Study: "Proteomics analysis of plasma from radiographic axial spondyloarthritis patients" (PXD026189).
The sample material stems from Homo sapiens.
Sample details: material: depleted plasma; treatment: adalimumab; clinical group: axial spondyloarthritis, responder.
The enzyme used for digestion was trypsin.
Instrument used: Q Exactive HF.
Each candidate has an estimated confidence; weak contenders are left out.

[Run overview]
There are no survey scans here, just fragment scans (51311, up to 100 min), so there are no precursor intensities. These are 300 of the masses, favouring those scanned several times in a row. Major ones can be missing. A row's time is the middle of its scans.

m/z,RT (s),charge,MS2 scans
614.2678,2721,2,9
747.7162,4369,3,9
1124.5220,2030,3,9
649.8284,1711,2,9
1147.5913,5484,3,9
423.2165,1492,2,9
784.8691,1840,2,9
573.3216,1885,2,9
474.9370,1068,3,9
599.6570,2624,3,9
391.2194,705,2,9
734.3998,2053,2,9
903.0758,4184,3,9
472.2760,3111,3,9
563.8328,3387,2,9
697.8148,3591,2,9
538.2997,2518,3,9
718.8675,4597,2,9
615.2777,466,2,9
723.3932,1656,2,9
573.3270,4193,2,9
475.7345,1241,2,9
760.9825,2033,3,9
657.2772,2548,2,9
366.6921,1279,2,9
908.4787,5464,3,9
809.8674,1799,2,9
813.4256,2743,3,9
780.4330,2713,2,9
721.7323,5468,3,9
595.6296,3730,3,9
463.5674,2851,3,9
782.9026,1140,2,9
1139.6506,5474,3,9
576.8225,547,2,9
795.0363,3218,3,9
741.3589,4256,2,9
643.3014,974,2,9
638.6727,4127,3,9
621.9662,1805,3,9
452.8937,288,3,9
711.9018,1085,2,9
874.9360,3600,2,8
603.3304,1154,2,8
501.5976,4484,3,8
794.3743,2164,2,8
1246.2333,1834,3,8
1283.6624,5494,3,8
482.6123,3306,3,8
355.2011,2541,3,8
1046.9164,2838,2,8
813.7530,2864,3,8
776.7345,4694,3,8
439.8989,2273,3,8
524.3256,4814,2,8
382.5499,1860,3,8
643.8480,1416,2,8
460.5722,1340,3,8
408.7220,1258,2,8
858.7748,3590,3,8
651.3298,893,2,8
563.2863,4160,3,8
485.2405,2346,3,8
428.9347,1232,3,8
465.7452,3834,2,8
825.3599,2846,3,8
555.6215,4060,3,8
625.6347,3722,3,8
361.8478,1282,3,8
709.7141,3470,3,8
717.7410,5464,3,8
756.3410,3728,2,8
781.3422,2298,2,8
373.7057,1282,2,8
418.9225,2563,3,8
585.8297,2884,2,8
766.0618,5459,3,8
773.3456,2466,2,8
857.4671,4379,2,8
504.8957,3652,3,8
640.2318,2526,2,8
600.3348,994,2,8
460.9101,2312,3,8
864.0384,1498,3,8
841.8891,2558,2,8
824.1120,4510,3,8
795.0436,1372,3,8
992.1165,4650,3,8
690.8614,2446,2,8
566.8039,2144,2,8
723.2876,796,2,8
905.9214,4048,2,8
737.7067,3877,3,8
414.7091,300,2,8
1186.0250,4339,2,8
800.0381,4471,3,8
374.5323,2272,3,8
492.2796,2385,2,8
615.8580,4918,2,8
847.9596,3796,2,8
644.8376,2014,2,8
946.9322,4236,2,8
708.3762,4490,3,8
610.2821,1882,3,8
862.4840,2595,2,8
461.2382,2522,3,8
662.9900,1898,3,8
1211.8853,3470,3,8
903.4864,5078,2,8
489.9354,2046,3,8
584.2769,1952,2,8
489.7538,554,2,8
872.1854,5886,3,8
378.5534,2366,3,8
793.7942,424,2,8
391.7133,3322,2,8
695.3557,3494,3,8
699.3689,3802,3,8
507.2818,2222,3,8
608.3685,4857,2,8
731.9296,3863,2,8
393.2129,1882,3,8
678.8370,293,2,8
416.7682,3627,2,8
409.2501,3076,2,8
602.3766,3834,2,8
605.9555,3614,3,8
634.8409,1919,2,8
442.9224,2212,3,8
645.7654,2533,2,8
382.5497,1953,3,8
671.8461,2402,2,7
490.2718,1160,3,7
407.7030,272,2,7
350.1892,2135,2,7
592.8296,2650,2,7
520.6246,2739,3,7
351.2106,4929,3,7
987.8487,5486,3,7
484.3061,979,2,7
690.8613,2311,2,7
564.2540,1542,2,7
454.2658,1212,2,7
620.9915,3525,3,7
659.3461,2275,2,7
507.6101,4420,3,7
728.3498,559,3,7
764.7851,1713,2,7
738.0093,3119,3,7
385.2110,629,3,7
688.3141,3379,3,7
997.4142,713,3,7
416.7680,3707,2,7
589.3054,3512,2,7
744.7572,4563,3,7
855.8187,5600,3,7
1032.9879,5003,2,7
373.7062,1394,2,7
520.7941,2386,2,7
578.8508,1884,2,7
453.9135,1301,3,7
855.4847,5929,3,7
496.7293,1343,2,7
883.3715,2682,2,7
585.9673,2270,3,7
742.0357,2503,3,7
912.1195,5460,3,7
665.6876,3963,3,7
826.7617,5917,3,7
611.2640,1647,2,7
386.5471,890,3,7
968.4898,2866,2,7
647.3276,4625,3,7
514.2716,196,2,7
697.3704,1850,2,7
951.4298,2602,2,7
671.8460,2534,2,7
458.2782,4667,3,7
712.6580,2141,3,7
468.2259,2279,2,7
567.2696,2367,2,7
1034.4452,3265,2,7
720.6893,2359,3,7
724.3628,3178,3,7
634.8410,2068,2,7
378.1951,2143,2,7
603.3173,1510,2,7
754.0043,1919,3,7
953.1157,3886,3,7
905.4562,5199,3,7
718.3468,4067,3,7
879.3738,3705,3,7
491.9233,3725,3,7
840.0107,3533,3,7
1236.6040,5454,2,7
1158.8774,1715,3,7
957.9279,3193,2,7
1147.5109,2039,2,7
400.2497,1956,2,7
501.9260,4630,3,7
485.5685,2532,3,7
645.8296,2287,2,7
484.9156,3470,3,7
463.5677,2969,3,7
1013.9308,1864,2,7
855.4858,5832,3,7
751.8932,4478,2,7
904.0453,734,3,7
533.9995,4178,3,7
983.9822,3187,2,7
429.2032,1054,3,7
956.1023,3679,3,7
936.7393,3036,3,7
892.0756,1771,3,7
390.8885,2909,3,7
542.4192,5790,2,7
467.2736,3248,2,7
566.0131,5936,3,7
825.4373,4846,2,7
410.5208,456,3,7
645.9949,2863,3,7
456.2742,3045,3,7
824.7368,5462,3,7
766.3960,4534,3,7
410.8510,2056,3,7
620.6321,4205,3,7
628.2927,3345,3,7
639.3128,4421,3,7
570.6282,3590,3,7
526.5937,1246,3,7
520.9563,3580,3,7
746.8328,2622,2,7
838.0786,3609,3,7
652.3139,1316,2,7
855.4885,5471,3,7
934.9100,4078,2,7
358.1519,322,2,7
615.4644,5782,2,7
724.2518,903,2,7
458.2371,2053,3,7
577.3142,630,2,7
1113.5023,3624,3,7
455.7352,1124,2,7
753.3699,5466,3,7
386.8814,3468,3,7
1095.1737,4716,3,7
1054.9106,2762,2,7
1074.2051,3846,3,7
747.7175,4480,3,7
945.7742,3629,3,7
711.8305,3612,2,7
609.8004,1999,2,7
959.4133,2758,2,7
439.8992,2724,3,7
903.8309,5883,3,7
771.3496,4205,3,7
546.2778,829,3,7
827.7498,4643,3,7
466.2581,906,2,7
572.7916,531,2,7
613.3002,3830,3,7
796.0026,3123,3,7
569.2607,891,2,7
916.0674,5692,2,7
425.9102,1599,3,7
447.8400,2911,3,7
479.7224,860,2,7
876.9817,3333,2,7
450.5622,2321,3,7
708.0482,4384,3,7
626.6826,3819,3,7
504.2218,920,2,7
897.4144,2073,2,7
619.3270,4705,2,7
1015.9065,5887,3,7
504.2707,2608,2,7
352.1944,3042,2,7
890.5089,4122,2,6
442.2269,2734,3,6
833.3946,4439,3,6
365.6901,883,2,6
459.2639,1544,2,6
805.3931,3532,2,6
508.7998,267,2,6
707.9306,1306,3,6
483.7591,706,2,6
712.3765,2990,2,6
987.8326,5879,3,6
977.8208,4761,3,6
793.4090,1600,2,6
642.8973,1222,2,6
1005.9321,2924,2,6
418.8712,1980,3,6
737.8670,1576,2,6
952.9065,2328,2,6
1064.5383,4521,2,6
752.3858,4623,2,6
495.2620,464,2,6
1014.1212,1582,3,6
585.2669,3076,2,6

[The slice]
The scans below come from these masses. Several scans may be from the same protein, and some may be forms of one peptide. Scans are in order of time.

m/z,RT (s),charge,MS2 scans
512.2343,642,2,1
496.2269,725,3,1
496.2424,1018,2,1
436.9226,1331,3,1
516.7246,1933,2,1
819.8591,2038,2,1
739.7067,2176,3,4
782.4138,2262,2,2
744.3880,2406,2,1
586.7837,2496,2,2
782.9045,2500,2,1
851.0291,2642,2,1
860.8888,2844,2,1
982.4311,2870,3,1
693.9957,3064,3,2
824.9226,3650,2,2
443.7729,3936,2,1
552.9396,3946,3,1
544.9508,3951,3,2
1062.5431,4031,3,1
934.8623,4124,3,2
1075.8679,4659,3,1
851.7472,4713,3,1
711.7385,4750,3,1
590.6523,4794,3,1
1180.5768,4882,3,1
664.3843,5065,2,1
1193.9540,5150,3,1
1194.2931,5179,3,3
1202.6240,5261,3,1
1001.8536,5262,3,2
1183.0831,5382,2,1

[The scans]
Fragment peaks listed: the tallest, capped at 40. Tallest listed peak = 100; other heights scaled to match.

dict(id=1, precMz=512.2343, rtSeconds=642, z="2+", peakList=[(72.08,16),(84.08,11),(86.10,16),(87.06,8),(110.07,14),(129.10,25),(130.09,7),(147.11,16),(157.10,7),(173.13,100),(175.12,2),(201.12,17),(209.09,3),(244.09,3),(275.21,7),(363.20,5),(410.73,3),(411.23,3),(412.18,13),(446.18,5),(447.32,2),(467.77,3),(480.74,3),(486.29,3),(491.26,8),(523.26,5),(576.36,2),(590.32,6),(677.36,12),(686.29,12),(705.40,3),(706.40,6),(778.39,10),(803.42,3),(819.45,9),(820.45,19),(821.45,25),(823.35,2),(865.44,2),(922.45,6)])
Candidate sequences:
1. SLHM[+31.9898]YANR | highly likely
From: Apolipoprotein B-100 (APOB, P04114)
Peak assignments: 86.10 L/I immonium | 87.06 N immonium | 110.07 H immonium | 173.13 a2 | 175.12 y1 | 201.12 b2 | 412.18 y6++ | 523.26 y4 | 686.29 y5 | 823.35 y6

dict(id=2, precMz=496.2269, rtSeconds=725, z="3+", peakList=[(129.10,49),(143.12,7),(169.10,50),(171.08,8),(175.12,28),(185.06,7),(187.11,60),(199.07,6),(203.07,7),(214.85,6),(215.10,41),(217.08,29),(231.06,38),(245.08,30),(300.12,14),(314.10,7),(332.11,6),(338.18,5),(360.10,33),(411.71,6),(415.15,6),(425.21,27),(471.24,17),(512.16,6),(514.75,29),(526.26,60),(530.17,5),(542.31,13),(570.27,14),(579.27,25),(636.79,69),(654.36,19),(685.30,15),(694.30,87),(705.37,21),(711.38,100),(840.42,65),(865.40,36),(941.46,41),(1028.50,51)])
Candidate sequences:
1. VN[+0.9840]DESTEGKTSYR | almost certain
From: Apolipoprotein B-100 (APOB, P04114)
Peak assignments: 175.12 y1 | 187.11 a2 | 199.07 ES-H2O internal | 203.07 N[+0.9840]D-CO internal | 215.10 b2 | 217.08 ES internal | 231.06 N[+0.9840]D internal | 245.08 DE internal | 314.10 DES-H2O internal | 332.11 DES internal | 338.18 y2 | 360.10 N[+0.9840]DE internal | 411.71 y7-H2O++ | 425.21 y3 | 471.24 y8++ | 514.75 y9++ | 526.26 y4 | 570.27 y10-H2O++ | 579.27 y10++ | 636.79 y11++ | 654.36 y5 | 685.30 y12-H2O++ | 694.30 y12++ | 711.38 y6 | 840.42 y7 | 941.46 y8 | 1028.50 y9

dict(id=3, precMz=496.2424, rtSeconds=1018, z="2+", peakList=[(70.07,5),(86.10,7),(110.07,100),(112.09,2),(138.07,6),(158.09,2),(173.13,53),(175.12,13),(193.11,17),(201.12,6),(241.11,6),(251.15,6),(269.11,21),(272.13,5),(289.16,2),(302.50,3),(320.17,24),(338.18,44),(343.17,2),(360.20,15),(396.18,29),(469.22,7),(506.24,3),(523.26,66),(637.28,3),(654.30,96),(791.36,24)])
Compared with scan 1, this peptide measures about 31.98 Da lighter. Recurring here: that scan's b2, y1 and y4. Moved by the same mass, divided by the ion's charge: scan 1's y5 to 654.30, y6 to 791.36, y6++ to 396.18.
Candidate sequences:
1. SLHMYANR | almost certain
From: Apolipoprotein B-100 (APOB, P04114)
Peak assignments: 86.10 L/I immonium | 110.07 H immonium | 112.09 R-NH3 immonium | 158.09 y1-NH3 | 173.13 a2 | 175.12 y1 | 201.12 b2 | 241.11 HM-CO internal | 251.15 LH internal | 269.11 HM internal | 272.13 y2-NH3 | 289.16 y2 | 320.17 b3-H2O | 338.18 b3 | 343.17 y3-NH3 | 360.20 y3 | 396.18 y6++ | 469.22 b4 | 506.24 y4-NH3 | 523.26 y4 | 637.28 y5-NH3 | 654.30 y5 | 791.36 y6

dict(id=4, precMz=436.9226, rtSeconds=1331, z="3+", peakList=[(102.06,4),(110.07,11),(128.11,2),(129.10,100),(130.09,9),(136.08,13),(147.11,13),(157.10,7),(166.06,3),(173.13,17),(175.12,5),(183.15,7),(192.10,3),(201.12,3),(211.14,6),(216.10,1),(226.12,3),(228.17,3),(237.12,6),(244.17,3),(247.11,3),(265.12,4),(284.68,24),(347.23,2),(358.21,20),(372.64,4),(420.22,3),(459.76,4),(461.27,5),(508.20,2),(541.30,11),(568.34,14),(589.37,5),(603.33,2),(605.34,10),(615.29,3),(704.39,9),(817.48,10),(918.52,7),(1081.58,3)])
Candidate sequences:
1. VKYTLN[+0.9840]KNSLK | almost certain
From: Apolipoprotein B-100 (APOB, P04114)
Peak assignments: 129.10 y1-H2O | 130.09 y1-NH3 | 136.08 Y immonium | 147.11 y1 | 211.14 b2-NH3 | 228.17 b2 | 347.23 y3 | 459.76 y8++ | 461.27 y4 | 541.30 y9++ | 589.37 y5 | 605.34 y10++ | 704.39 y6 | 817.48 y7 | 918.52 y8 | 1081.58 y9

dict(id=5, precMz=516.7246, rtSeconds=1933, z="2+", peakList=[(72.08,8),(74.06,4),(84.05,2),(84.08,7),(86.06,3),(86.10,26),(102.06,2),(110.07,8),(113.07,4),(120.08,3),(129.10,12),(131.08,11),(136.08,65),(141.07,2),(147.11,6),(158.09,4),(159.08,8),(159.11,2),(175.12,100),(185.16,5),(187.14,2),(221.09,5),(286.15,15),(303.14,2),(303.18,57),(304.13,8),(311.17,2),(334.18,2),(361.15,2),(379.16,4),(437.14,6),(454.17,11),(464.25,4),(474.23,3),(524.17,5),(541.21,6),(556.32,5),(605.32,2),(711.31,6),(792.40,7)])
Candidate sequences:
1. GTYGLSC[+47.9847]QR | highly likely
From: Apolipoprotein B-100 (APOB, P04114)
Peak assignments: 74.06 T immonium | 84.05 Q-NH3 immonium | 86.10 L/I immonium | 131.08 a2 | 136.08 Y immonium | 141.07 b2-H2O | 158.09 y1-NH3 | 159.08 b2 | 175.12 y1 | 221.09 YG internal | 286.15 y2-NH3 | 303.18 y2 | 304.13 b3-H2O | 334.18 YGL internal | 361.15 b4-H2O | 379.16 b4 | 437.14 y3-NH3 | 454.17 y3 | 474.23 b5-H2O | 524.17 y4-NH3 | 541.21 y4 | 711.31 y6

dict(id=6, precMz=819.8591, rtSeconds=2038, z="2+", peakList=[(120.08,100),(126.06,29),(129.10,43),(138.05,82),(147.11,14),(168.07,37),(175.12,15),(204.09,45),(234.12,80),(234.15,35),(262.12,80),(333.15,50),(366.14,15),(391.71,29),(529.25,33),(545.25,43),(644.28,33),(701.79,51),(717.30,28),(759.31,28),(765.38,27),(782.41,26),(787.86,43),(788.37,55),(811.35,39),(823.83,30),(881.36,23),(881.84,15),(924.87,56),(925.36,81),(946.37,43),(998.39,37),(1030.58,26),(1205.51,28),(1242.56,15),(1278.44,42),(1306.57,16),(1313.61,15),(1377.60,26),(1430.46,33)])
Candidate sequences:
1. NFATSN[+0.9840]KMDM[+15.9949]TFSK | less likely
2. NFATSN[+0.9840]KM[+15.9949]DMTFSK | less likely
These differ only in where the modification sits.
From: Apolipoprotein B-100 (APOB, P04114), if the peptide is right
Peak assignments (best match): 120.08 F immonium | 129.10 y1-H2O | 147.11 y1 | 234.12 a2 | 234.15 y2 | 262.12 b2 | 333.15 b3 | 787.86 parent-CH4SO++ | 811.35 parent-NH3++ | 1205.51 y10 | 1242.56 y11-CH4SO | 1306.57 y11 | 1313.61 y12-CH4SO | 1377.60 y12

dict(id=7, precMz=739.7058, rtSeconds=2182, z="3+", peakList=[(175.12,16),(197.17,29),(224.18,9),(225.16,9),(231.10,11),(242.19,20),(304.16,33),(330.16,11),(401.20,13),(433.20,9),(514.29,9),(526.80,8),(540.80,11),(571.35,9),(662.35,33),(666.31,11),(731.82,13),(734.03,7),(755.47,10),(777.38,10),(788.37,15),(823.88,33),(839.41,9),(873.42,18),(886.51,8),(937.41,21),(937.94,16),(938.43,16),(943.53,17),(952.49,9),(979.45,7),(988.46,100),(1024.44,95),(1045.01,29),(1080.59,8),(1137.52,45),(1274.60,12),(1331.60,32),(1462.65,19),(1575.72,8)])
Candidate sequences:
1. KITEVALMGHLSC[+57.0215]DTKEER | almost certain
From: Apolipoprotein B-100 (APOB, P04114)
Peak assignments: 175.12 y1 | 224.18 b2-H2O | 225.16 b2-NH3 | 231.10 TE internal | 242.19 b2 | 304.16 y2 | 330.16 TEV internal | 401.20 TEVA internal | 433.20 y3 | 540.80 b10++ | 571.35 b5 | 662.35 y5 | 666.31 y11++ | 731.82 y12++ | 734.03 parent-NH3+++ | 755.47 b7 | 777.38 y6 | 788.37 y13++ | 823.88 y14++ | 873.42 y15++ | 886.51 b8 | 937.41 y7 | 937.94 y16++ | 943.53 b9 | 979.45 y17-H2O++ | 988.46 y17++ | 1024.44 y8 | 1045.01 y18++ | 1080.59 b10 | 1137.52 y9 | 1331.60 y11 | 1462.65 y12 | 1575.72 y13

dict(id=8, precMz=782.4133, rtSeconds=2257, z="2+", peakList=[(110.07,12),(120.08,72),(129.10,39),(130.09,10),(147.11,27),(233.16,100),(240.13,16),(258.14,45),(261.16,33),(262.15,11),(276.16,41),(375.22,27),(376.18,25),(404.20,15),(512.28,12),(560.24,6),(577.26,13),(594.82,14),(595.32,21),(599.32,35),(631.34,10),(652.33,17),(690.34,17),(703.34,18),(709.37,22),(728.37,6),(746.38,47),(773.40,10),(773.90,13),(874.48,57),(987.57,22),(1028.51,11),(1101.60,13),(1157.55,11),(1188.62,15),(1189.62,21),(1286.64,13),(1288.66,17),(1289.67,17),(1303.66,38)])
Candidate sequences:
1. FLDSNIKFSHVEK | almost certain
From: Apolipoprotein B-100 (APOB, P04114)
Peak assignments: 110.07 H immonium | 120.08 F immonium | 129.10 y1-H2O | 130.09 y1-NH3 | 147.11 y1 | 233.16 a2 | 258.14 y2-H2O | 261.16 b2 | 276.16 y2 | 375.22 y3 | 376.18 b3 | 512.28 y4 | 560.24 b5-NH3 | 577.26 b5 | 594.82 y10++ | 599.32 y5 | 652.33 y11++ | 690.34 b6 | 728.37 y6-H2O | 746.38 y6 | 773.40 parent-H2O++ | 773.90 parent-NH3++ | 874.48 y7 | 987.57 y8 | 1101.60 y9 | 1188.62 y10 | 1189.62 b10 | 1286.64 y11-NH3 | 1288.66 b11 | 1289.67 b11 iso1 | 1303.66 y11

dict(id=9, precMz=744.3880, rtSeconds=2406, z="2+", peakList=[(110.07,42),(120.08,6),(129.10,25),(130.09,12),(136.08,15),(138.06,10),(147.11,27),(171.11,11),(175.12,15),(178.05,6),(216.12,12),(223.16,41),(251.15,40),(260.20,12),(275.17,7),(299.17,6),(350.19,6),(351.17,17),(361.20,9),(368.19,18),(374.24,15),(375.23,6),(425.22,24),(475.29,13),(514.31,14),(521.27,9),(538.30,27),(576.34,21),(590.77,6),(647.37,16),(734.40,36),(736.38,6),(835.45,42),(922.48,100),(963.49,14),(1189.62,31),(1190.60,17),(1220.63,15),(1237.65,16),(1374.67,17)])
Candidate sequences:
1. IGQD[-18.0106]GISTSATTNLK | highly likely
From: Apolipoprotein B-100 (APOB, P04114)
Peak assignments: 129.10 y1-H2O | 130.09 y1-NH3 | 147.11 y1 | 171.11 b2 | 260.20 y2 | 299.17 b3 | 374.24 y3 | 475.29 y4 | 576.34 y5 | 647.37 y6 | 734.40 y7 | 835.45 y8 | 922.48 y9 | 1374.67 y14

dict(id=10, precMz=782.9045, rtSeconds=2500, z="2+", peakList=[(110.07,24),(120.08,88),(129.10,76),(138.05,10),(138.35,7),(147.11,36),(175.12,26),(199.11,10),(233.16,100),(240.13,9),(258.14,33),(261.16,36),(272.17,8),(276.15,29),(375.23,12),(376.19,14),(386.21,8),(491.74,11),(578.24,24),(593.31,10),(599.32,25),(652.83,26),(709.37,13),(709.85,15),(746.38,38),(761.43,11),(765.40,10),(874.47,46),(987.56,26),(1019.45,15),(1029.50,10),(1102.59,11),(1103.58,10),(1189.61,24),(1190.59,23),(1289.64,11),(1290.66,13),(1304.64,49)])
Against scan 8, the neutral mass is about 0.98 Da heavier. Recurring here: that scan's b3, y1, y2, y3, y5, y6, y7 and y8. Shifted by that mass: scan 8's b5 to 578.24, b10 to 1190.59, b11 to 1289.64, y9 to 1102.59, y10 to 1189.61.
Candidate sequences:
1. FLDSN[+0.9840]IKFSHVEK | almost certain
From: Apolipoprotein B-100 (APOB, P04114)
Peak assignments: 110.07 H immonium | 120.08 F immonium | 129.10 y1-H2O | 147.11 y1 | 233.16 a2 | 258.14 y2-H2O | 261.16 b2 | 276.15 y2 | 375.23 y3 | 376.19 b3 | 578.24 b5 | 599.32 y5 | 652.83 y11++ | 709.37 y12++ | 709.85 b12++ | 746.38 y6 | 874.47 y7 | 987.56 y8 | 1102.59 y9 | 1189.61 y10 | 1190.59 b10 | 1289.64 b11 | 1304.64 y11

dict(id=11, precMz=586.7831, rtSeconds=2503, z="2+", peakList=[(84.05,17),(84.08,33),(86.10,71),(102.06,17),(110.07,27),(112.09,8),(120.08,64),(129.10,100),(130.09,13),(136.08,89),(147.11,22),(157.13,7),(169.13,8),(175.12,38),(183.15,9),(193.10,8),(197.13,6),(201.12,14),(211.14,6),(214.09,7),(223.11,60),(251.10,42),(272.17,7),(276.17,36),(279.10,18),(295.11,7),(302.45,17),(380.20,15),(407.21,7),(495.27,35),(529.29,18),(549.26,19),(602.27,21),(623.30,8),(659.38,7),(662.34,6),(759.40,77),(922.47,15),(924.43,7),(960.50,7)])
Candidate sequences:
1. SYYPLTGDTR | almost certain
From: Apolipoprotein B-100 (APOB, P04114)
Peak assignments: 86.10 L/I immonium | 112.09 R-NH3 immonium | 136.08 Y immonium | 175.12 y1 | 183.15 PL-CO internal | 211.14 PL internal | 223.11 a2 | 251.10 b2 | 276.17 y2 | 380.20 y7++ | 549.26 y5 | 759.40 y7 | 922.47 y8

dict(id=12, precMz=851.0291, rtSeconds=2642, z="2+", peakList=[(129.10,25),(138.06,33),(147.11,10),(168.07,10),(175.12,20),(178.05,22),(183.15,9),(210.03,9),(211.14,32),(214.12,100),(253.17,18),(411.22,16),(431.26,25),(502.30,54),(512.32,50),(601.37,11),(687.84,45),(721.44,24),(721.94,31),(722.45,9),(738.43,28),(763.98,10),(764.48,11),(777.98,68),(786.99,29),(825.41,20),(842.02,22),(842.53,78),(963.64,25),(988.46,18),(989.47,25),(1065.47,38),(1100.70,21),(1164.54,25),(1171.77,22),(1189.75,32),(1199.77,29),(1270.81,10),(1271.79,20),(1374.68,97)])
Candidate sequences:
1. LRLEPLKLHVAGNLK | almost certain
From: Apolipoprotein B-100 (APOB, P04114)
Peak assignments: 129.10 y1-H2O | 147.11 y1 | 183.15 PL-CO internal | 211.14 PL internal | 253.17 b2-NH3 | 431.26 y4 | 502.30 y5 | 512.32 b4 | 601.37 y6 | 721.44 b13++ | 721.94 b13++ iso1 | 722.45 b6 | 738.43 y7 | 777.98 b14++ | 842.02 parent-H2O++ | 842.53 parent-NH3++ | 963.64 b8 | 1100.70 b9 | 1171.77 a10 | 1189.75 y11 | 1199.77 b10 | 1270.81 b11

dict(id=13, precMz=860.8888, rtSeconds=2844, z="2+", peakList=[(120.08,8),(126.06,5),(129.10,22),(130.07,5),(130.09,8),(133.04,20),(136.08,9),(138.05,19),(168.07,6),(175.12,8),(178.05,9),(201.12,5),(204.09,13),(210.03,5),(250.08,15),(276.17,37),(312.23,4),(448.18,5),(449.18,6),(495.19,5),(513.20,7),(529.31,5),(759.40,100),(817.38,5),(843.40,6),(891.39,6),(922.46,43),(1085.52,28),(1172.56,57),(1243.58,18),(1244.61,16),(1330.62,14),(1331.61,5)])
Compared with scan 11, this peptide measures about 548.21 Da heavier. Recurring here: scan 11's y1, y2, y7 and y8.
Candidate sequences:
1. SSTDSASYYPLTGDTR | almost certain
From: Apolipoprotein B-100 (APOB, P04114)
Peak assignments: 136.08 Y immonium | 175.12 y1 | 276.17 y2 | 759.40 y7 | 817.38 y15++ | 922.46 y8 | 1085.52 y9 | 1172.56 y10 | 1243.58 y11 | 1330.62 y12

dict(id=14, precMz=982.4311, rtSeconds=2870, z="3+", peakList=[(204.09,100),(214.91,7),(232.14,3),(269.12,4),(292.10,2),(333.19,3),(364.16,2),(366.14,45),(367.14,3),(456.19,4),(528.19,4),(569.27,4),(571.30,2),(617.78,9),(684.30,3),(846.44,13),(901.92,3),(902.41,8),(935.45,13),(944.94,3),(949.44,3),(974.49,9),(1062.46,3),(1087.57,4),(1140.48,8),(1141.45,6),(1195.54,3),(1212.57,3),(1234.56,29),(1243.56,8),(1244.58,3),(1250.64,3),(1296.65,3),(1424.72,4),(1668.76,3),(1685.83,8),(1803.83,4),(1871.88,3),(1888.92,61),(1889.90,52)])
Candidate sequences:
1. FN[+1257.4494]SSYLQGTNQITGR selected as M+2 | highly likely
From: Apolipoprotein B-100 (APOB, P04114)
Peak assignments: 204.09 HexNAc oxonium | 232.14 y2 | 333.19 y3 | 366.14 HexHexNAc oxonium | 528.19 Hex2HexNAc oxonium | 846.44 y8 | 944.94 Y1++ | 974.49 y9 | 1087.57 y10 | 1250.64 y11 | 1424.72 y13 | 1685.83 Y0 | 1888.92 Y1

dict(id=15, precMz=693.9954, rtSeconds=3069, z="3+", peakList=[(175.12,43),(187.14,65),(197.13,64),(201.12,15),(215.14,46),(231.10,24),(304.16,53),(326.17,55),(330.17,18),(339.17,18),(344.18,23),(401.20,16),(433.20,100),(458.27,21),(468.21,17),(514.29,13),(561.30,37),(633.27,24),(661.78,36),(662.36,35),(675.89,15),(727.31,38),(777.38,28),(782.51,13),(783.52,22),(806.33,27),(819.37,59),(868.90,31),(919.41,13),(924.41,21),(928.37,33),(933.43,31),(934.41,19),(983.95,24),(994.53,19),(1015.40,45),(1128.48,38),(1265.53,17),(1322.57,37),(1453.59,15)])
Compared with scan 7, the neutral mass is about 137.13 Da lighter. Shared peaks include scan 7's y1, y2, y3 and y6.
Candidate sequences:
1. ITEVALMGHLSC[+47.9847]DTKEER | highly likely
From: Apolipoprotein B-100 (APOB, P04114)
Peak assignments: 175.12 y1 | 187.14 a2 | 197.13 b2-H2O | 201.12 LS internal | 215.14 b2 | 231.10 TE internal | 304.16 y2 | 326.17 b3-H2O | 330.17 TEV internal | 344.18 b3 | 401.20 TEVA internal | 433.20 y3 | 514.29 b5 | 561.30 y4 | 633.27 y10++ | 661.78 y11++ | 727.31 y12++ | 777.38 y6 | 819.37 y14++ | 868.90 y15++ | 924.41 y16-H2O++ | 928.37 y7 | 933.43 y16++ | 983.95 y17++ | 1015.40 y8 | 1128.48 y9 | 1265.53 y10 | 1322.57 y11 | 1453.59 y12

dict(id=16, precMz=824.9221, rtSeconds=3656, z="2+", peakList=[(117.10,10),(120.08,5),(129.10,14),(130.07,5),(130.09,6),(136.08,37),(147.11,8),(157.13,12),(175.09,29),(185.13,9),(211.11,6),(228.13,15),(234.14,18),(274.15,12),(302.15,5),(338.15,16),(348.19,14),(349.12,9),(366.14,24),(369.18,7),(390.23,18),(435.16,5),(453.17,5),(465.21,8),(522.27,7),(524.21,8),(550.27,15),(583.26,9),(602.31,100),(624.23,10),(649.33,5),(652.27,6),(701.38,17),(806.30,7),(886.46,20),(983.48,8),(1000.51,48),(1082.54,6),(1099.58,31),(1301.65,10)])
Candidate sequences:
1. ALYW[+15.9949]VNGQVPDGVSK | highly likely
From: Apolipoprotein B-100 (APOB, P04114)
Peak assignments: 129.10 y1-H2O | 130.09 y1-NH3 | 136.08 Y immonium | 147.11 y1 | 157.13 a2 | 185.13 b2 | 228.13 QV internal | 234.14 y2 | 274.15 W[+15.9949]V-CO internal | 302.15 W[+15.9949]V internal | 338.15 YW[+15.9949]-CO internal | 348.19 b3 | 366.14 YW[+15.9949] internal | 369.18 VPDG internal | 390.23 y4 | 465.21 YW[+15.9949]V internal | 522.27 a4 | 550.27 b4 | 602.31 y6 | 649.33 b5 | 701.38 y7 | 886.46 y9 | 983.48 y10-NH3 | 1000.51 y10 | 1082.54 y11-NH3 | 1099.58 y11 | 1301.65 y12

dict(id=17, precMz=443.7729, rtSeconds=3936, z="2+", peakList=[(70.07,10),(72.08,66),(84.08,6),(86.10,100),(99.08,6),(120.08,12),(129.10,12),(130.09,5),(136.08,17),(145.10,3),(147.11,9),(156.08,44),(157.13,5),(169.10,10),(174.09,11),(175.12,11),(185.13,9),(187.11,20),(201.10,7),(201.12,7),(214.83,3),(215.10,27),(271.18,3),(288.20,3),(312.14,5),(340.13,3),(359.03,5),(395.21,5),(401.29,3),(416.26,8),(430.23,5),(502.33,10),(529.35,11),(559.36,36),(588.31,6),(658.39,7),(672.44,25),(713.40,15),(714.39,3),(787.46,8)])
Candidate sequences:
1. VDLGTILR | almost certain
From: Apolipoprotein B-100 (APOB, P04114)
Peak assignments: 72.08 V immonium | 86.10 L/I immonium | 175.12 y1 | 187.11 a2 | 215.10 b2 | 271.18 y2-NH3 | 288.20 y2 | 401.29 y3 | 502.33 y4 | 559.36 y5 | 672.44 y6 | 787.46 y7

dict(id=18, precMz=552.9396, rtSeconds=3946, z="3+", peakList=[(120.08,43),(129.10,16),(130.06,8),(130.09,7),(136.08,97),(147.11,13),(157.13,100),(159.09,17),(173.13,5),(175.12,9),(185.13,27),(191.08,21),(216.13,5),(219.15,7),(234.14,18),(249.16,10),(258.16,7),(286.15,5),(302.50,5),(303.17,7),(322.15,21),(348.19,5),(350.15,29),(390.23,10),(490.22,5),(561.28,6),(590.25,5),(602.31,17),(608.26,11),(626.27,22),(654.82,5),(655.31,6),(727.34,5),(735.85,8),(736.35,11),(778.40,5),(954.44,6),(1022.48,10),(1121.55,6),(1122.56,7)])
Candidate sequences:
1. ALYWVNGQVPDGVSK + an aluminium ion in place of three protons (+23.958 Da) (site open) | about even
From: Apolipoprotein B-100 (APOB, P04114), if the peptide is right
Peak assignments: 129.10 y1-H2O | 130.09 y1-NH3 | 136.08 Y immonium | 147.11 y1 | 157.13 a2 | 159.09 W immonium | 185.13 b2 | 216.13 y2-H2O | 234.14 y2 | 258.16 WV-CO internal | 286.15 WV internal | 322.15 YW-CO internal | 348.19 b3 | 350.15 YW internal | 390.23 y4 | 608.26 y6-H2O | 626.27 y6 | 655.31 y12++

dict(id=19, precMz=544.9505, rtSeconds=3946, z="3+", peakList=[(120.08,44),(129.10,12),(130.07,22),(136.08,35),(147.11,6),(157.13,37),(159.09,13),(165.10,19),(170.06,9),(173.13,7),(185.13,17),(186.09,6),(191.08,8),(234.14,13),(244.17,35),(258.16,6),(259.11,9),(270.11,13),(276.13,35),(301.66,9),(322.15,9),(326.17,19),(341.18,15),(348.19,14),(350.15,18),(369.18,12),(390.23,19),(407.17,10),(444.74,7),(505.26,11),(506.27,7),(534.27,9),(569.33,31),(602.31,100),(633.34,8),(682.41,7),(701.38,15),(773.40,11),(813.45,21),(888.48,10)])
Relative to scan 16, the neutral mass is about 16.00 Da lighter. Shared peaks include that scan's b2, b3, y1, y2, y4, y6 and y7. Shifted by that mass: that scan's b4 to 534.27, b5 to 633.34.
Candidate sequences:
1. ALYWVNGQVPDGVSK | almost certain
From: Apolipoprotein B-100 (APOB, P04114)
Peak assignments: 129.10 y1-H2O | 136.08 Y immonium | 147.11 y1 | 157.13 a2 | 159.09 W immonium | 185.13 b2 | 186.09 GQ internal | 234.14 y2 | 270.11 PDG internal | 301.66 y6++ | 322.15 YW-CO internal | 348.19 b3 | 350.15 YW internal | 369.18 VPDG internal | 390.23 y4 | 505.26 y5 | 506.27 a4 | 534.27 b4 | 602.31 y6 | 633.34 b5 | 701.38 y7
Apparently also in the isolation window: FQMIPLDPK, 2+, precursor 544.79. Ions: 244.17 y2 | 276.13 b2 | 407.17 b3 | 569.33 y5 | 682.41 y6 | 813.45 y7

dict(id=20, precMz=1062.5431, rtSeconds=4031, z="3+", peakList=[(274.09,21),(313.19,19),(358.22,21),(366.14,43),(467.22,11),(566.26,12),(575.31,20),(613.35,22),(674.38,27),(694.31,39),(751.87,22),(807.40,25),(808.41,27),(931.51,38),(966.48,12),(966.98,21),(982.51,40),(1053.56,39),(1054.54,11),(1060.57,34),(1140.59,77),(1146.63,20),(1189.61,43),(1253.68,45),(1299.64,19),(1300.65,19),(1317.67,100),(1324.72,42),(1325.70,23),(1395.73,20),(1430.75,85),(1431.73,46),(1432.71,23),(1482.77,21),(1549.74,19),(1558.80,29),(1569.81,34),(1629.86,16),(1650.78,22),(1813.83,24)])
Candidate sequences:
1. GAYQNNEIKHIYAISSAALSASYKADTVAK selected as M+1 | about even
2. GAYQN[+0.9840]NEIKHIYAISSAALSASYKADTVAK | less likely
3. GAYQNN[+0.9840]EIKHIYAISSAALSASYKADTVAK | less likely
4. GAYQ[+0.9840]NNEIKHIYAISSAALSASYKADTVAK | less likely
From: Apolipoprotein B-100 (APOB, P04114), if the peptide is right
Peak assignments (best match): 751.87 b13++ | 808.41 b14++ | 966.48 b18++ | 966.98 b18++ iso1 | 982.51 y9 | 1053.56 y10 | 1140.59 y11 | 1253.68 y12 | 1317.67 b25-H2O++ | 1324.72 y13 | 1395.73 y14 | 1482.77 y15 | 1569.81 y16

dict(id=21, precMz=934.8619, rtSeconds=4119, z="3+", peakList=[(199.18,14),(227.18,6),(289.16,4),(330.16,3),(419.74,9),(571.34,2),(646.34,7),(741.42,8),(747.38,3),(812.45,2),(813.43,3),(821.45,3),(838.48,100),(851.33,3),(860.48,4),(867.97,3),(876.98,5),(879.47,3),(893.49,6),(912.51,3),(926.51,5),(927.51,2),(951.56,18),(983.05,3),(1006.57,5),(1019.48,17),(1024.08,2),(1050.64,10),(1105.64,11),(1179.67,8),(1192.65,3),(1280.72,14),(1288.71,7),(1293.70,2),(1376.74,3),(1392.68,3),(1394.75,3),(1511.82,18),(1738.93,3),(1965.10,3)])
Candidate sequences:
1. LLSGGNTLHLVSTTKTEVIPPLIENR | almost certain
From: Apolipoprotein B-100 (APOB, P04114)
Peak assignments: 199.18 a2 | 227.18 b2 | 289.16 y2 | 330.16 TEV internal | 419.74 y7++ | 741.42 y6 | 812.45 b16++ | 821.45 y7-NH3 | 838.48 y7 | 867.97 b17-H2O++ | 876.98 b17++ | 893.49 b9 | 926.51 b18++ | 951.56 y8 | 983.05 b19++ | 1006.57 b10 | 1024.08 y18++ | 1050.64 y9 | 1105.64 b11 | 1179.67 y10 | 1192.65 b12 | 1280.72 y11 | 1288.71 y24++ | 1293.70 b13 | 1376.74 b14-H2O | 1394.75 b14 | 1965.10 b19

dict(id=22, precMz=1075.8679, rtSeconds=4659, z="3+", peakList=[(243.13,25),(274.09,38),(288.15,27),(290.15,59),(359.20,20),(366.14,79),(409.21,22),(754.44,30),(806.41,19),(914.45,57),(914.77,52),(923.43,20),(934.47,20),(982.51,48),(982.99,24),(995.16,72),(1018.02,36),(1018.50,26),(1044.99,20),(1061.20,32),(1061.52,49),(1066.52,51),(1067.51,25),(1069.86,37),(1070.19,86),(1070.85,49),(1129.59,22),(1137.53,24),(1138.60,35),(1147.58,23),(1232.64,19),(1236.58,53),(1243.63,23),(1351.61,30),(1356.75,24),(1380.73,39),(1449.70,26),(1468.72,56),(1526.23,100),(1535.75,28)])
Candidate sequences:
1. LELELRPTGEIEQYSVSATYELQ[+0.9840]REDR | highly likely
From: Apolipoprotein B-100 (APOB, P04114)
Peak assignments: 243.13 b2 | 288.15 y4++ | 290.15 y2 | 409.21 y6++ | 754.44 b6 | 923.43 y15++ | 995.16 y25+++ | 1069.86 parent-H2O+++ | 1070.19 parent-NH3+++ | 1137.53 y19++ | 1138.60 b10 | 1236.58 y21++ | 1351.61 y11-NH3 | 1380.73 b12 | 1449.70 y12-H2O | 1468.72 b25++ | 1526.23 b26++

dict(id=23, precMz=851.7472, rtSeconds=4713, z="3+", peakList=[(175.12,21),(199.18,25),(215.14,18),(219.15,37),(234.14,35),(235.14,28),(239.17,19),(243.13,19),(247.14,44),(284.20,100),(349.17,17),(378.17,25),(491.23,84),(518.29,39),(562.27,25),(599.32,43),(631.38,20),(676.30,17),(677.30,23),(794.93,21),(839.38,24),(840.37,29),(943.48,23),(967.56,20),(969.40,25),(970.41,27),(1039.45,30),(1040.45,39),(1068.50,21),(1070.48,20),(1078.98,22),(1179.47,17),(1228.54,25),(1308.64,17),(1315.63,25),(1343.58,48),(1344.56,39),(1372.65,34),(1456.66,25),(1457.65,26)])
Candidate sequences:
1. GLLIFDASSSW[+3.9949]GPQM[+15.9949]SASVHLDSK | less likely
From: Apolipoprotein B-100 (APOB, P04114), if the peptide is right
Peak assignments: 234.14 y2 | 284.20 b3 | 349.17 y3 | 599.32 y5 | 943.48 y9 | 1078.98 y20++ | 1315.63 y12 | 1372.65 y13

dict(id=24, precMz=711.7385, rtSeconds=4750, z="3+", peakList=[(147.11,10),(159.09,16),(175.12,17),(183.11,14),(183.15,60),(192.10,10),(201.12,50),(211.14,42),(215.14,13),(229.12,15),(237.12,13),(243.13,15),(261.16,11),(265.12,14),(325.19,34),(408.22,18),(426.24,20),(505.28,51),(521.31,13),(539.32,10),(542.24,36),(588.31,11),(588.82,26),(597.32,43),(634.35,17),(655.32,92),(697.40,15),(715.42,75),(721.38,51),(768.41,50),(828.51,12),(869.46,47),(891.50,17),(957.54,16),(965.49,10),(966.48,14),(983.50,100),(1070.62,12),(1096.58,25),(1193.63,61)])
Candidate sequences:
1. YTLNKN[+0.9840]SLKIEIPLPFGGK | about even
2. YTLN[+0.9840]KNSLKIEIPLPFGGK | less likely
3. YTLNKNSLKIEIPLPFGGK selected as M+1 | less likely
From: Apolipoprotein B-100 (APOB, P04114)
Peak assignments (best match): 147.11 y1 | 237.12 a2 | 261.16 y3 | 265.12 b2 | 408.22 y4 | 505.28 y5 | 715.42 y7 | 828.51 y8 | 957.54 y9 | 1070.62 y10

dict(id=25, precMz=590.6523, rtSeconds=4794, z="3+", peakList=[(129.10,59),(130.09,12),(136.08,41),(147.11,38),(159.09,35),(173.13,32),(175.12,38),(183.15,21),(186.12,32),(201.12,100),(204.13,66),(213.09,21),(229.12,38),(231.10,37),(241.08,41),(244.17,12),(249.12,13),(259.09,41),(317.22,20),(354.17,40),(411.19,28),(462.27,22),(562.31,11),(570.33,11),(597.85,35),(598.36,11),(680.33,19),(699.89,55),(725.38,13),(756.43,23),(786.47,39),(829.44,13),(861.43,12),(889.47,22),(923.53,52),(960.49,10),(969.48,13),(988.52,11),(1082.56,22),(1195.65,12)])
Candidate sequences:
1. EELGFASLHDLQLLGK | almost certain
From: Apolipoprotein B-100 (APOB, P04114)
Peak assignments: 129.10 y1-H2O | 130.09 y1-NH3 | 147.11 y1 | 173.13 SL-CO internal | 186.12 y2-H2O | 201.12 SL internal | 204.13 y2 | 229.12 DL internal | 231.10 a2 | 241.08 b2-H2O | 259.09 b2 | 317.22 y3 | 354.17 b3-H2O | 411.19 b4-H2O | 462.27 y8++ | 597.85 y11++ | 699.89 y13++ | 756.43 y14++ | 786.47 y7 | 923.53 y8

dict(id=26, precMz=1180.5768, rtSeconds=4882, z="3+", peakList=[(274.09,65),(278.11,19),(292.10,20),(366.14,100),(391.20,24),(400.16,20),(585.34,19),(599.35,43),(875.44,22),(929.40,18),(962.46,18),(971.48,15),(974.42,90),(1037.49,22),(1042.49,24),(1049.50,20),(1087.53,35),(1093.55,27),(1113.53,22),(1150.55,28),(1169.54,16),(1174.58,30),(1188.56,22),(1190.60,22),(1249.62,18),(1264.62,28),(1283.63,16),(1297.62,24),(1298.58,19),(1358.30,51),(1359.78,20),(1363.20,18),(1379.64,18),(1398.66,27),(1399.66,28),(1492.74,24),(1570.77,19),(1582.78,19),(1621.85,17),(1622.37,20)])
Candidate sequences:
1. FDHTNSLNIAGLSLDFSSKLDNIYSSDKFYK | highly likely
From: Apolipoprotein B-100 (APOB, P04114)
Peak assignments: 391.20 NIY internal | 400.16 b3 | 585.34 y4 | 929.40 b8 | 962.46 y16-H2O++ | 971.48 y16++ | 1037.49 y8 | 1042.49 b9 | 1113.53 b10 | 1174.58 parent-H2O+++ | 1249.62 y22++ | 1264.62 y10 | 1283.63 b12 | 1363.20 y24++ | 1379.64 y11 | 1492.74 y12 | 1570.77 y28++

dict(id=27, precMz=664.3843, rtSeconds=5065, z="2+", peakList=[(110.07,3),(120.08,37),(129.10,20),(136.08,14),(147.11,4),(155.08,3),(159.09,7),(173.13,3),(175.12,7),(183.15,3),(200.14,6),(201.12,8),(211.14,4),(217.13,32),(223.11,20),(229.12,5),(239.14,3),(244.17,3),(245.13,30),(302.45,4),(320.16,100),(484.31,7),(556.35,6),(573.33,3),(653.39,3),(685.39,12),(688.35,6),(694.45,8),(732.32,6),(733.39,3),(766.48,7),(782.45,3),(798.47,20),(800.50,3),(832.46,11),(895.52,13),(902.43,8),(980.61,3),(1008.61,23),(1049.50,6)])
Candidate sequences:
1. NSLKIEIPLPFG | almost certain
From: Apolipoprotein B-100 (APOB, P04114)
Peak assignments: 120.08 F immonium | 173.13 SL-CO internal | 183.15 IP-CO internal | 201.12 SL internal | 211.14 IP internal | 217.13 PF-CO internal | 223.11 y2 | 245.13 PF internal | 320.16 y3 | 484.31 LKIE internal | 556.35 b5 | 685.39 b6 | 798.47 b7 | 895.52 b8 | 980.61 a9 | 1008.61 b9

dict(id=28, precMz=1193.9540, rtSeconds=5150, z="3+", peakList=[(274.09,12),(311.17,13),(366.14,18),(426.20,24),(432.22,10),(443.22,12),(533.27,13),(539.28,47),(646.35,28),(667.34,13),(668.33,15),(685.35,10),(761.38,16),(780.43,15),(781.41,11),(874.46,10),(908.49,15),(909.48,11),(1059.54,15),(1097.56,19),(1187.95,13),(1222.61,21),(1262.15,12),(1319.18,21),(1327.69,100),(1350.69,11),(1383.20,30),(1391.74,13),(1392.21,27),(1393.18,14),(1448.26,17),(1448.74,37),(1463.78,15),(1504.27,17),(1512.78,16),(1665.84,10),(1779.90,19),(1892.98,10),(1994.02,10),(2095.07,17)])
Candidate sequences:
1. QTVNLQ[+0.9840]LQPYSLVTTLNSDLKYNALDLTNNGK | almost certain
From: Apolipoprotein B-100 (APOB, P04114)
Peak assignments: 311.17 b3-H2O | 426.20 b4-NH3 | 432.22 y4 | 443.22 b4 | 533.27 y5 | 539.28 b5-NH3 | 646.35 y6 | 667.34 b6-H2O | 668.33 b6-NH3 | 685.35 b6 | 761.38 y7 | 780.43 b7-H2O | 781.41 b7-NH3 | 874.46 y8 | 908.49 b8-H2O | 1059.54 y10 | 1187.95 parent-H2O+++ | 1222.61 y11 | 1319.18 y24-NH3++ | 1327.69 y24++ | 1350.69 y12 | 1383.20 y25-NH3++ | 1448.26 y26++ | 1463.78 y13 | 1504.27 y27-NH3++ | 1512.78 y27++ | 1665.84 y15 | 1779.90 y16 | 1892.98 y17 | 1994.02 y18 | 2095.07 y19

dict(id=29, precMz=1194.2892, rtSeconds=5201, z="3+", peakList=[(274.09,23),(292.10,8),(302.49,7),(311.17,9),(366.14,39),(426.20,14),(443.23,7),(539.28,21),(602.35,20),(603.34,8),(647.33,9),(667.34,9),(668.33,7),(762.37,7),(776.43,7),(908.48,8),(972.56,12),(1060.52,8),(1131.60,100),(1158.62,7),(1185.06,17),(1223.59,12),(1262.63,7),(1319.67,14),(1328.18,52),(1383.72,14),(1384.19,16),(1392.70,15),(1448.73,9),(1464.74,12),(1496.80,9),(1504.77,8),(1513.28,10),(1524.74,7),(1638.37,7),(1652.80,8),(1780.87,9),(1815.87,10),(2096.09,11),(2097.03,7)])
Candidate sequences:
1. QTVNLQ[+0.9840]LQPYSLVTTLNSDLKYNALDLTNN[+0.9840]GK | less likely
2. QTVNLQLQ[+0.9840]PYSLVTTLNSDLKYNALDLTNN[+0.9840]GK | less likely
3. QTVNLQLQPYSLVTTLNSDLKYNALDLTNN[+0.9840]GK selected as M+1 | less likely
4. QTVNLQ[+0.9840]LQPYSLVTTLNSDLKYNALDLTN[+0.9840]NGK | less likely
From: Apolipoprotein B-100 (APOB, P04114)
Peak assignments (best match): 311.17 b3-H2O | 426.20 b4-NH3 | 443.23 b4 | 539.28 b5-NH3 | 647.33 y6 | 667.34 b6-H2O | 668.33 b6-NH3 | 762.37 y7 | 908.48 b8-H2O | 1060.52 y10 | 1223.59 y11 | 1319.67 y24-NH3++ | 1328.18 y24++ | 1383.72 y25-NH3++ | 1448.73 y26++ | 1464.74 y13 | 1504.77 y27-NH3++ | 1513.28 y27++ | 1780.87 y16 | 2096.09 y19

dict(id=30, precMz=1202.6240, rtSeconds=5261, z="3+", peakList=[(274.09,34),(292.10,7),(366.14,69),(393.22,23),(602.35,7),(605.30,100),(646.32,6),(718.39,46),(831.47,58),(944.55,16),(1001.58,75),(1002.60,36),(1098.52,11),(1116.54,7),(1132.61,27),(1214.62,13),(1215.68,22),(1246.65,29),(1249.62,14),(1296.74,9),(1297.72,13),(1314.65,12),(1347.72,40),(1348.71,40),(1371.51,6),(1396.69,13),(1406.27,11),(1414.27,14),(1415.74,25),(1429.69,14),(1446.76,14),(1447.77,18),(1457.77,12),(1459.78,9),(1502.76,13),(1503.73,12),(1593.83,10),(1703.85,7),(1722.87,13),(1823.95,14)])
Candidate sequences:
1. LEVANM[+15.9949]Q[+0.9840]AELVAKPSVSVEFVTNMGIIIPDFAR | about even
2. LEVAN[+0.9840]M[+15.9949]QAELVAKPSVSVEFVTNMGIIIPDFAR | less likely
These differ only in where the modification sits.
From: Apolipoprotein B-100 (APOB, P04114), if the peptide is right
Peak assignments (best match): 393.22 y3 | 605.30 y5 | 718.39 y6 | 831.47 y7 | 944.55 y8 | 1001.58 y9 | 1098.52 b10-H2O | 1116.54 b10 | 1132.61 y10 | 1246.65 y11 | 1347.72 y12 | 1348.71 y12 iso1 | 1396.69 b13-H2O | 1446.76 y13 | 1447.77 b14-CH4SO | 1457.77 y27-H2O++ | 1593.83 y14 | 1722.87 y15

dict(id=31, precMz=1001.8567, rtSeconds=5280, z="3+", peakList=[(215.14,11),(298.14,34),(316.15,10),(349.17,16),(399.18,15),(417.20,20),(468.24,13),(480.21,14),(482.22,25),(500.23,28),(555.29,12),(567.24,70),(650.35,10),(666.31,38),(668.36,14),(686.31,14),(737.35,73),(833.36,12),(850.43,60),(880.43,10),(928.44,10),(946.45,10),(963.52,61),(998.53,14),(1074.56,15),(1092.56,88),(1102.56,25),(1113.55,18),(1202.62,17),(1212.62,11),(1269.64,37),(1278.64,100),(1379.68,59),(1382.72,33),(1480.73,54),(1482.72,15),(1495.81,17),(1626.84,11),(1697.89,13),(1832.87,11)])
Candidate sequences:
1. AALTELSLGSAYQAMILGVDSKN[+0.9840]IFNFK selected as M+1 | highly likely
From: Apolipoprotein B-100 (APOB, P04114)
Peak assignments: 468.24 b5-H2O | 555.29 y4 | 998.53 y8 | 1102.56 y20++ | 1113.55 y9 | 1202.62 y22++ | 1212.62 y10 | 1269.64 y11 | 1382.72 y12 | 1495.81 y13 | 1626.84 y14 | 1697.89 y15

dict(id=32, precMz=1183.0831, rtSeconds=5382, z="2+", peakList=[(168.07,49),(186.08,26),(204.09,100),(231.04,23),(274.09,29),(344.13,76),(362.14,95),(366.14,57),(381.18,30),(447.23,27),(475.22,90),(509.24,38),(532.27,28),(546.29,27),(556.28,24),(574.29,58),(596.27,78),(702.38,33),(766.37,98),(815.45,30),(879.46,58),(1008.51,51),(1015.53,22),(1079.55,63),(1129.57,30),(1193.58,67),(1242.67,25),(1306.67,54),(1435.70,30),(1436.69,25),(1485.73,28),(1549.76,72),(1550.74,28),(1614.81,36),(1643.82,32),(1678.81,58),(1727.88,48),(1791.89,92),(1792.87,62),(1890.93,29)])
Candidate sequences: unknown

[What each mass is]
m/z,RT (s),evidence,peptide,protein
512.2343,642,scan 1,SLHM[+31.9898]YANR,APOB
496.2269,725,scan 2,VN[+0.9840]DESTEGKTSYR,APOB
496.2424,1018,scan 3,SLHMYANR,APOB
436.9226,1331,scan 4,VKYTLN[+0.9840]KNSLK,APOB
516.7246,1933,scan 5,GTYGLSC[+47.9847]QR,APOB
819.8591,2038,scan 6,NFATSN[+0.9840]KMDM[+15.9949]TFSK (only a guess),"APOB, if the peptide is right"
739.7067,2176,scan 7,KITEVALMGHLSC[+57.0215]DTKEER,APOB
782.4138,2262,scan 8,FLDSNIKFSHVEK,APOB
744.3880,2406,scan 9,IGQD[-18.0106]GISTSATTNLK,APOB
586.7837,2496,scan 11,SYYPLTGDTR,APOB
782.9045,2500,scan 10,FLDSN[+0.9840]IKFSHVEK,APOB
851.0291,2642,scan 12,LRLEPLKLHVAGNLK,APOB
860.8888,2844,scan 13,SSTDSASYYPLTGDTR,APOB
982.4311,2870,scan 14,FN[+1257.4494]SSYLQGTNQITGR selected as M+2,APOB
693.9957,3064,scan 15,ITEVALMGHLSC[+47.9847]DTKEER,APOB
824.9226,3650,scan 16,ALYW[+15.9949]VNGQVPDGVSK,APOB
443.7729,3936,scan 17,VDLGTILR,APOB
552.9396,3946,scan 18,ALYWVNGQVPDGVSK with an aluminium ion in place of three protons (+23.958 Da); the site is not settled (only a guess),"APOB, if the peptide is right"
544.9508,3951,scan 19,ALYWVNGQVPDGVSK,APOB
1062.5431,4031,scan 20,GAYQNNEIKHIYAISSAALSASYKADTVAK selected as M+1 (only a guess),"APOB, if the peptide is right"
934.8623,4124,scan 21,LLSGGNTLHLVSTTKTEVIPPLIENR,APOB
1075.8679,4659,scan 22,LELELRPTGEIEQYSVSATYELQ[+0.9840]REDR,APOB
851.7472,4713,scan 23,GLLIFDASSSW[+3.9949]GPQM[+15.9949]SASVHLDSK (only a guess),"APOB, if the peptide is right"
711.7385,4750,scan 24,YTLNKN[+0.9840]SLKIEIPLPFGGK (modification uncertain),APOB
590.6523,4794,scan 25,EELGFASLHDLQLLGK,APOB
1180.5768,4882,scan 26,FDHTNSLNIAGLSLDFSSKLDNIYSSDKFYK,APOB
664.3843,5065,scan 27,NSLKIEIPLPFG,APOB
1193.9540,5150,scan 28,QTVNLQ[+0.9840]LQPYSLVTTLNSDLKYNALDLTNNGK,APOB
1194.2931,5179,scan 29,QTVNLQ[+0.9840]LQPYSLVTTLNSDLKYNALDLTNN[+0.9840]GK (modification uncertain),APOB
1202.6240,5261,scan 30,LEVANM[+15.9949]Q[+0.9840]AELVAKPSVSVEFVTNMGIIIPDFAR (only a guess),"APOB, if the peptide is right"
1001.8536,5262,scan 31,AALTELSLGSAYQAMILGVDSKN[+0.9840]IFNFK selected as M+1,APOB
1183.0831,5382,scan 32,unlabelled,-

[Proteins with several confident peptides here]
- Scans 1, 2, 3, 4, 5, 7, 8, 9, 10, 11, 12, 13, 14, 15, 16, 17, 19, 21, 22, 24, 25, 26, 27, 28, 29 and 31: 22 peptides of Apolipoprotein B-100 (APOB, P04114). These scans cover residues 718-732, 782-797, 935-960, 985-1027, 1071-1091, 1100-1118, 1203-1210, 1285-1305, 1430-1442, 1499-1507, 1522-1536, 1647-1661, 1703-1730 and 1751-1828 of its 4563 residues. Scans 6, 18, 20, 23 and 30 may belong here too.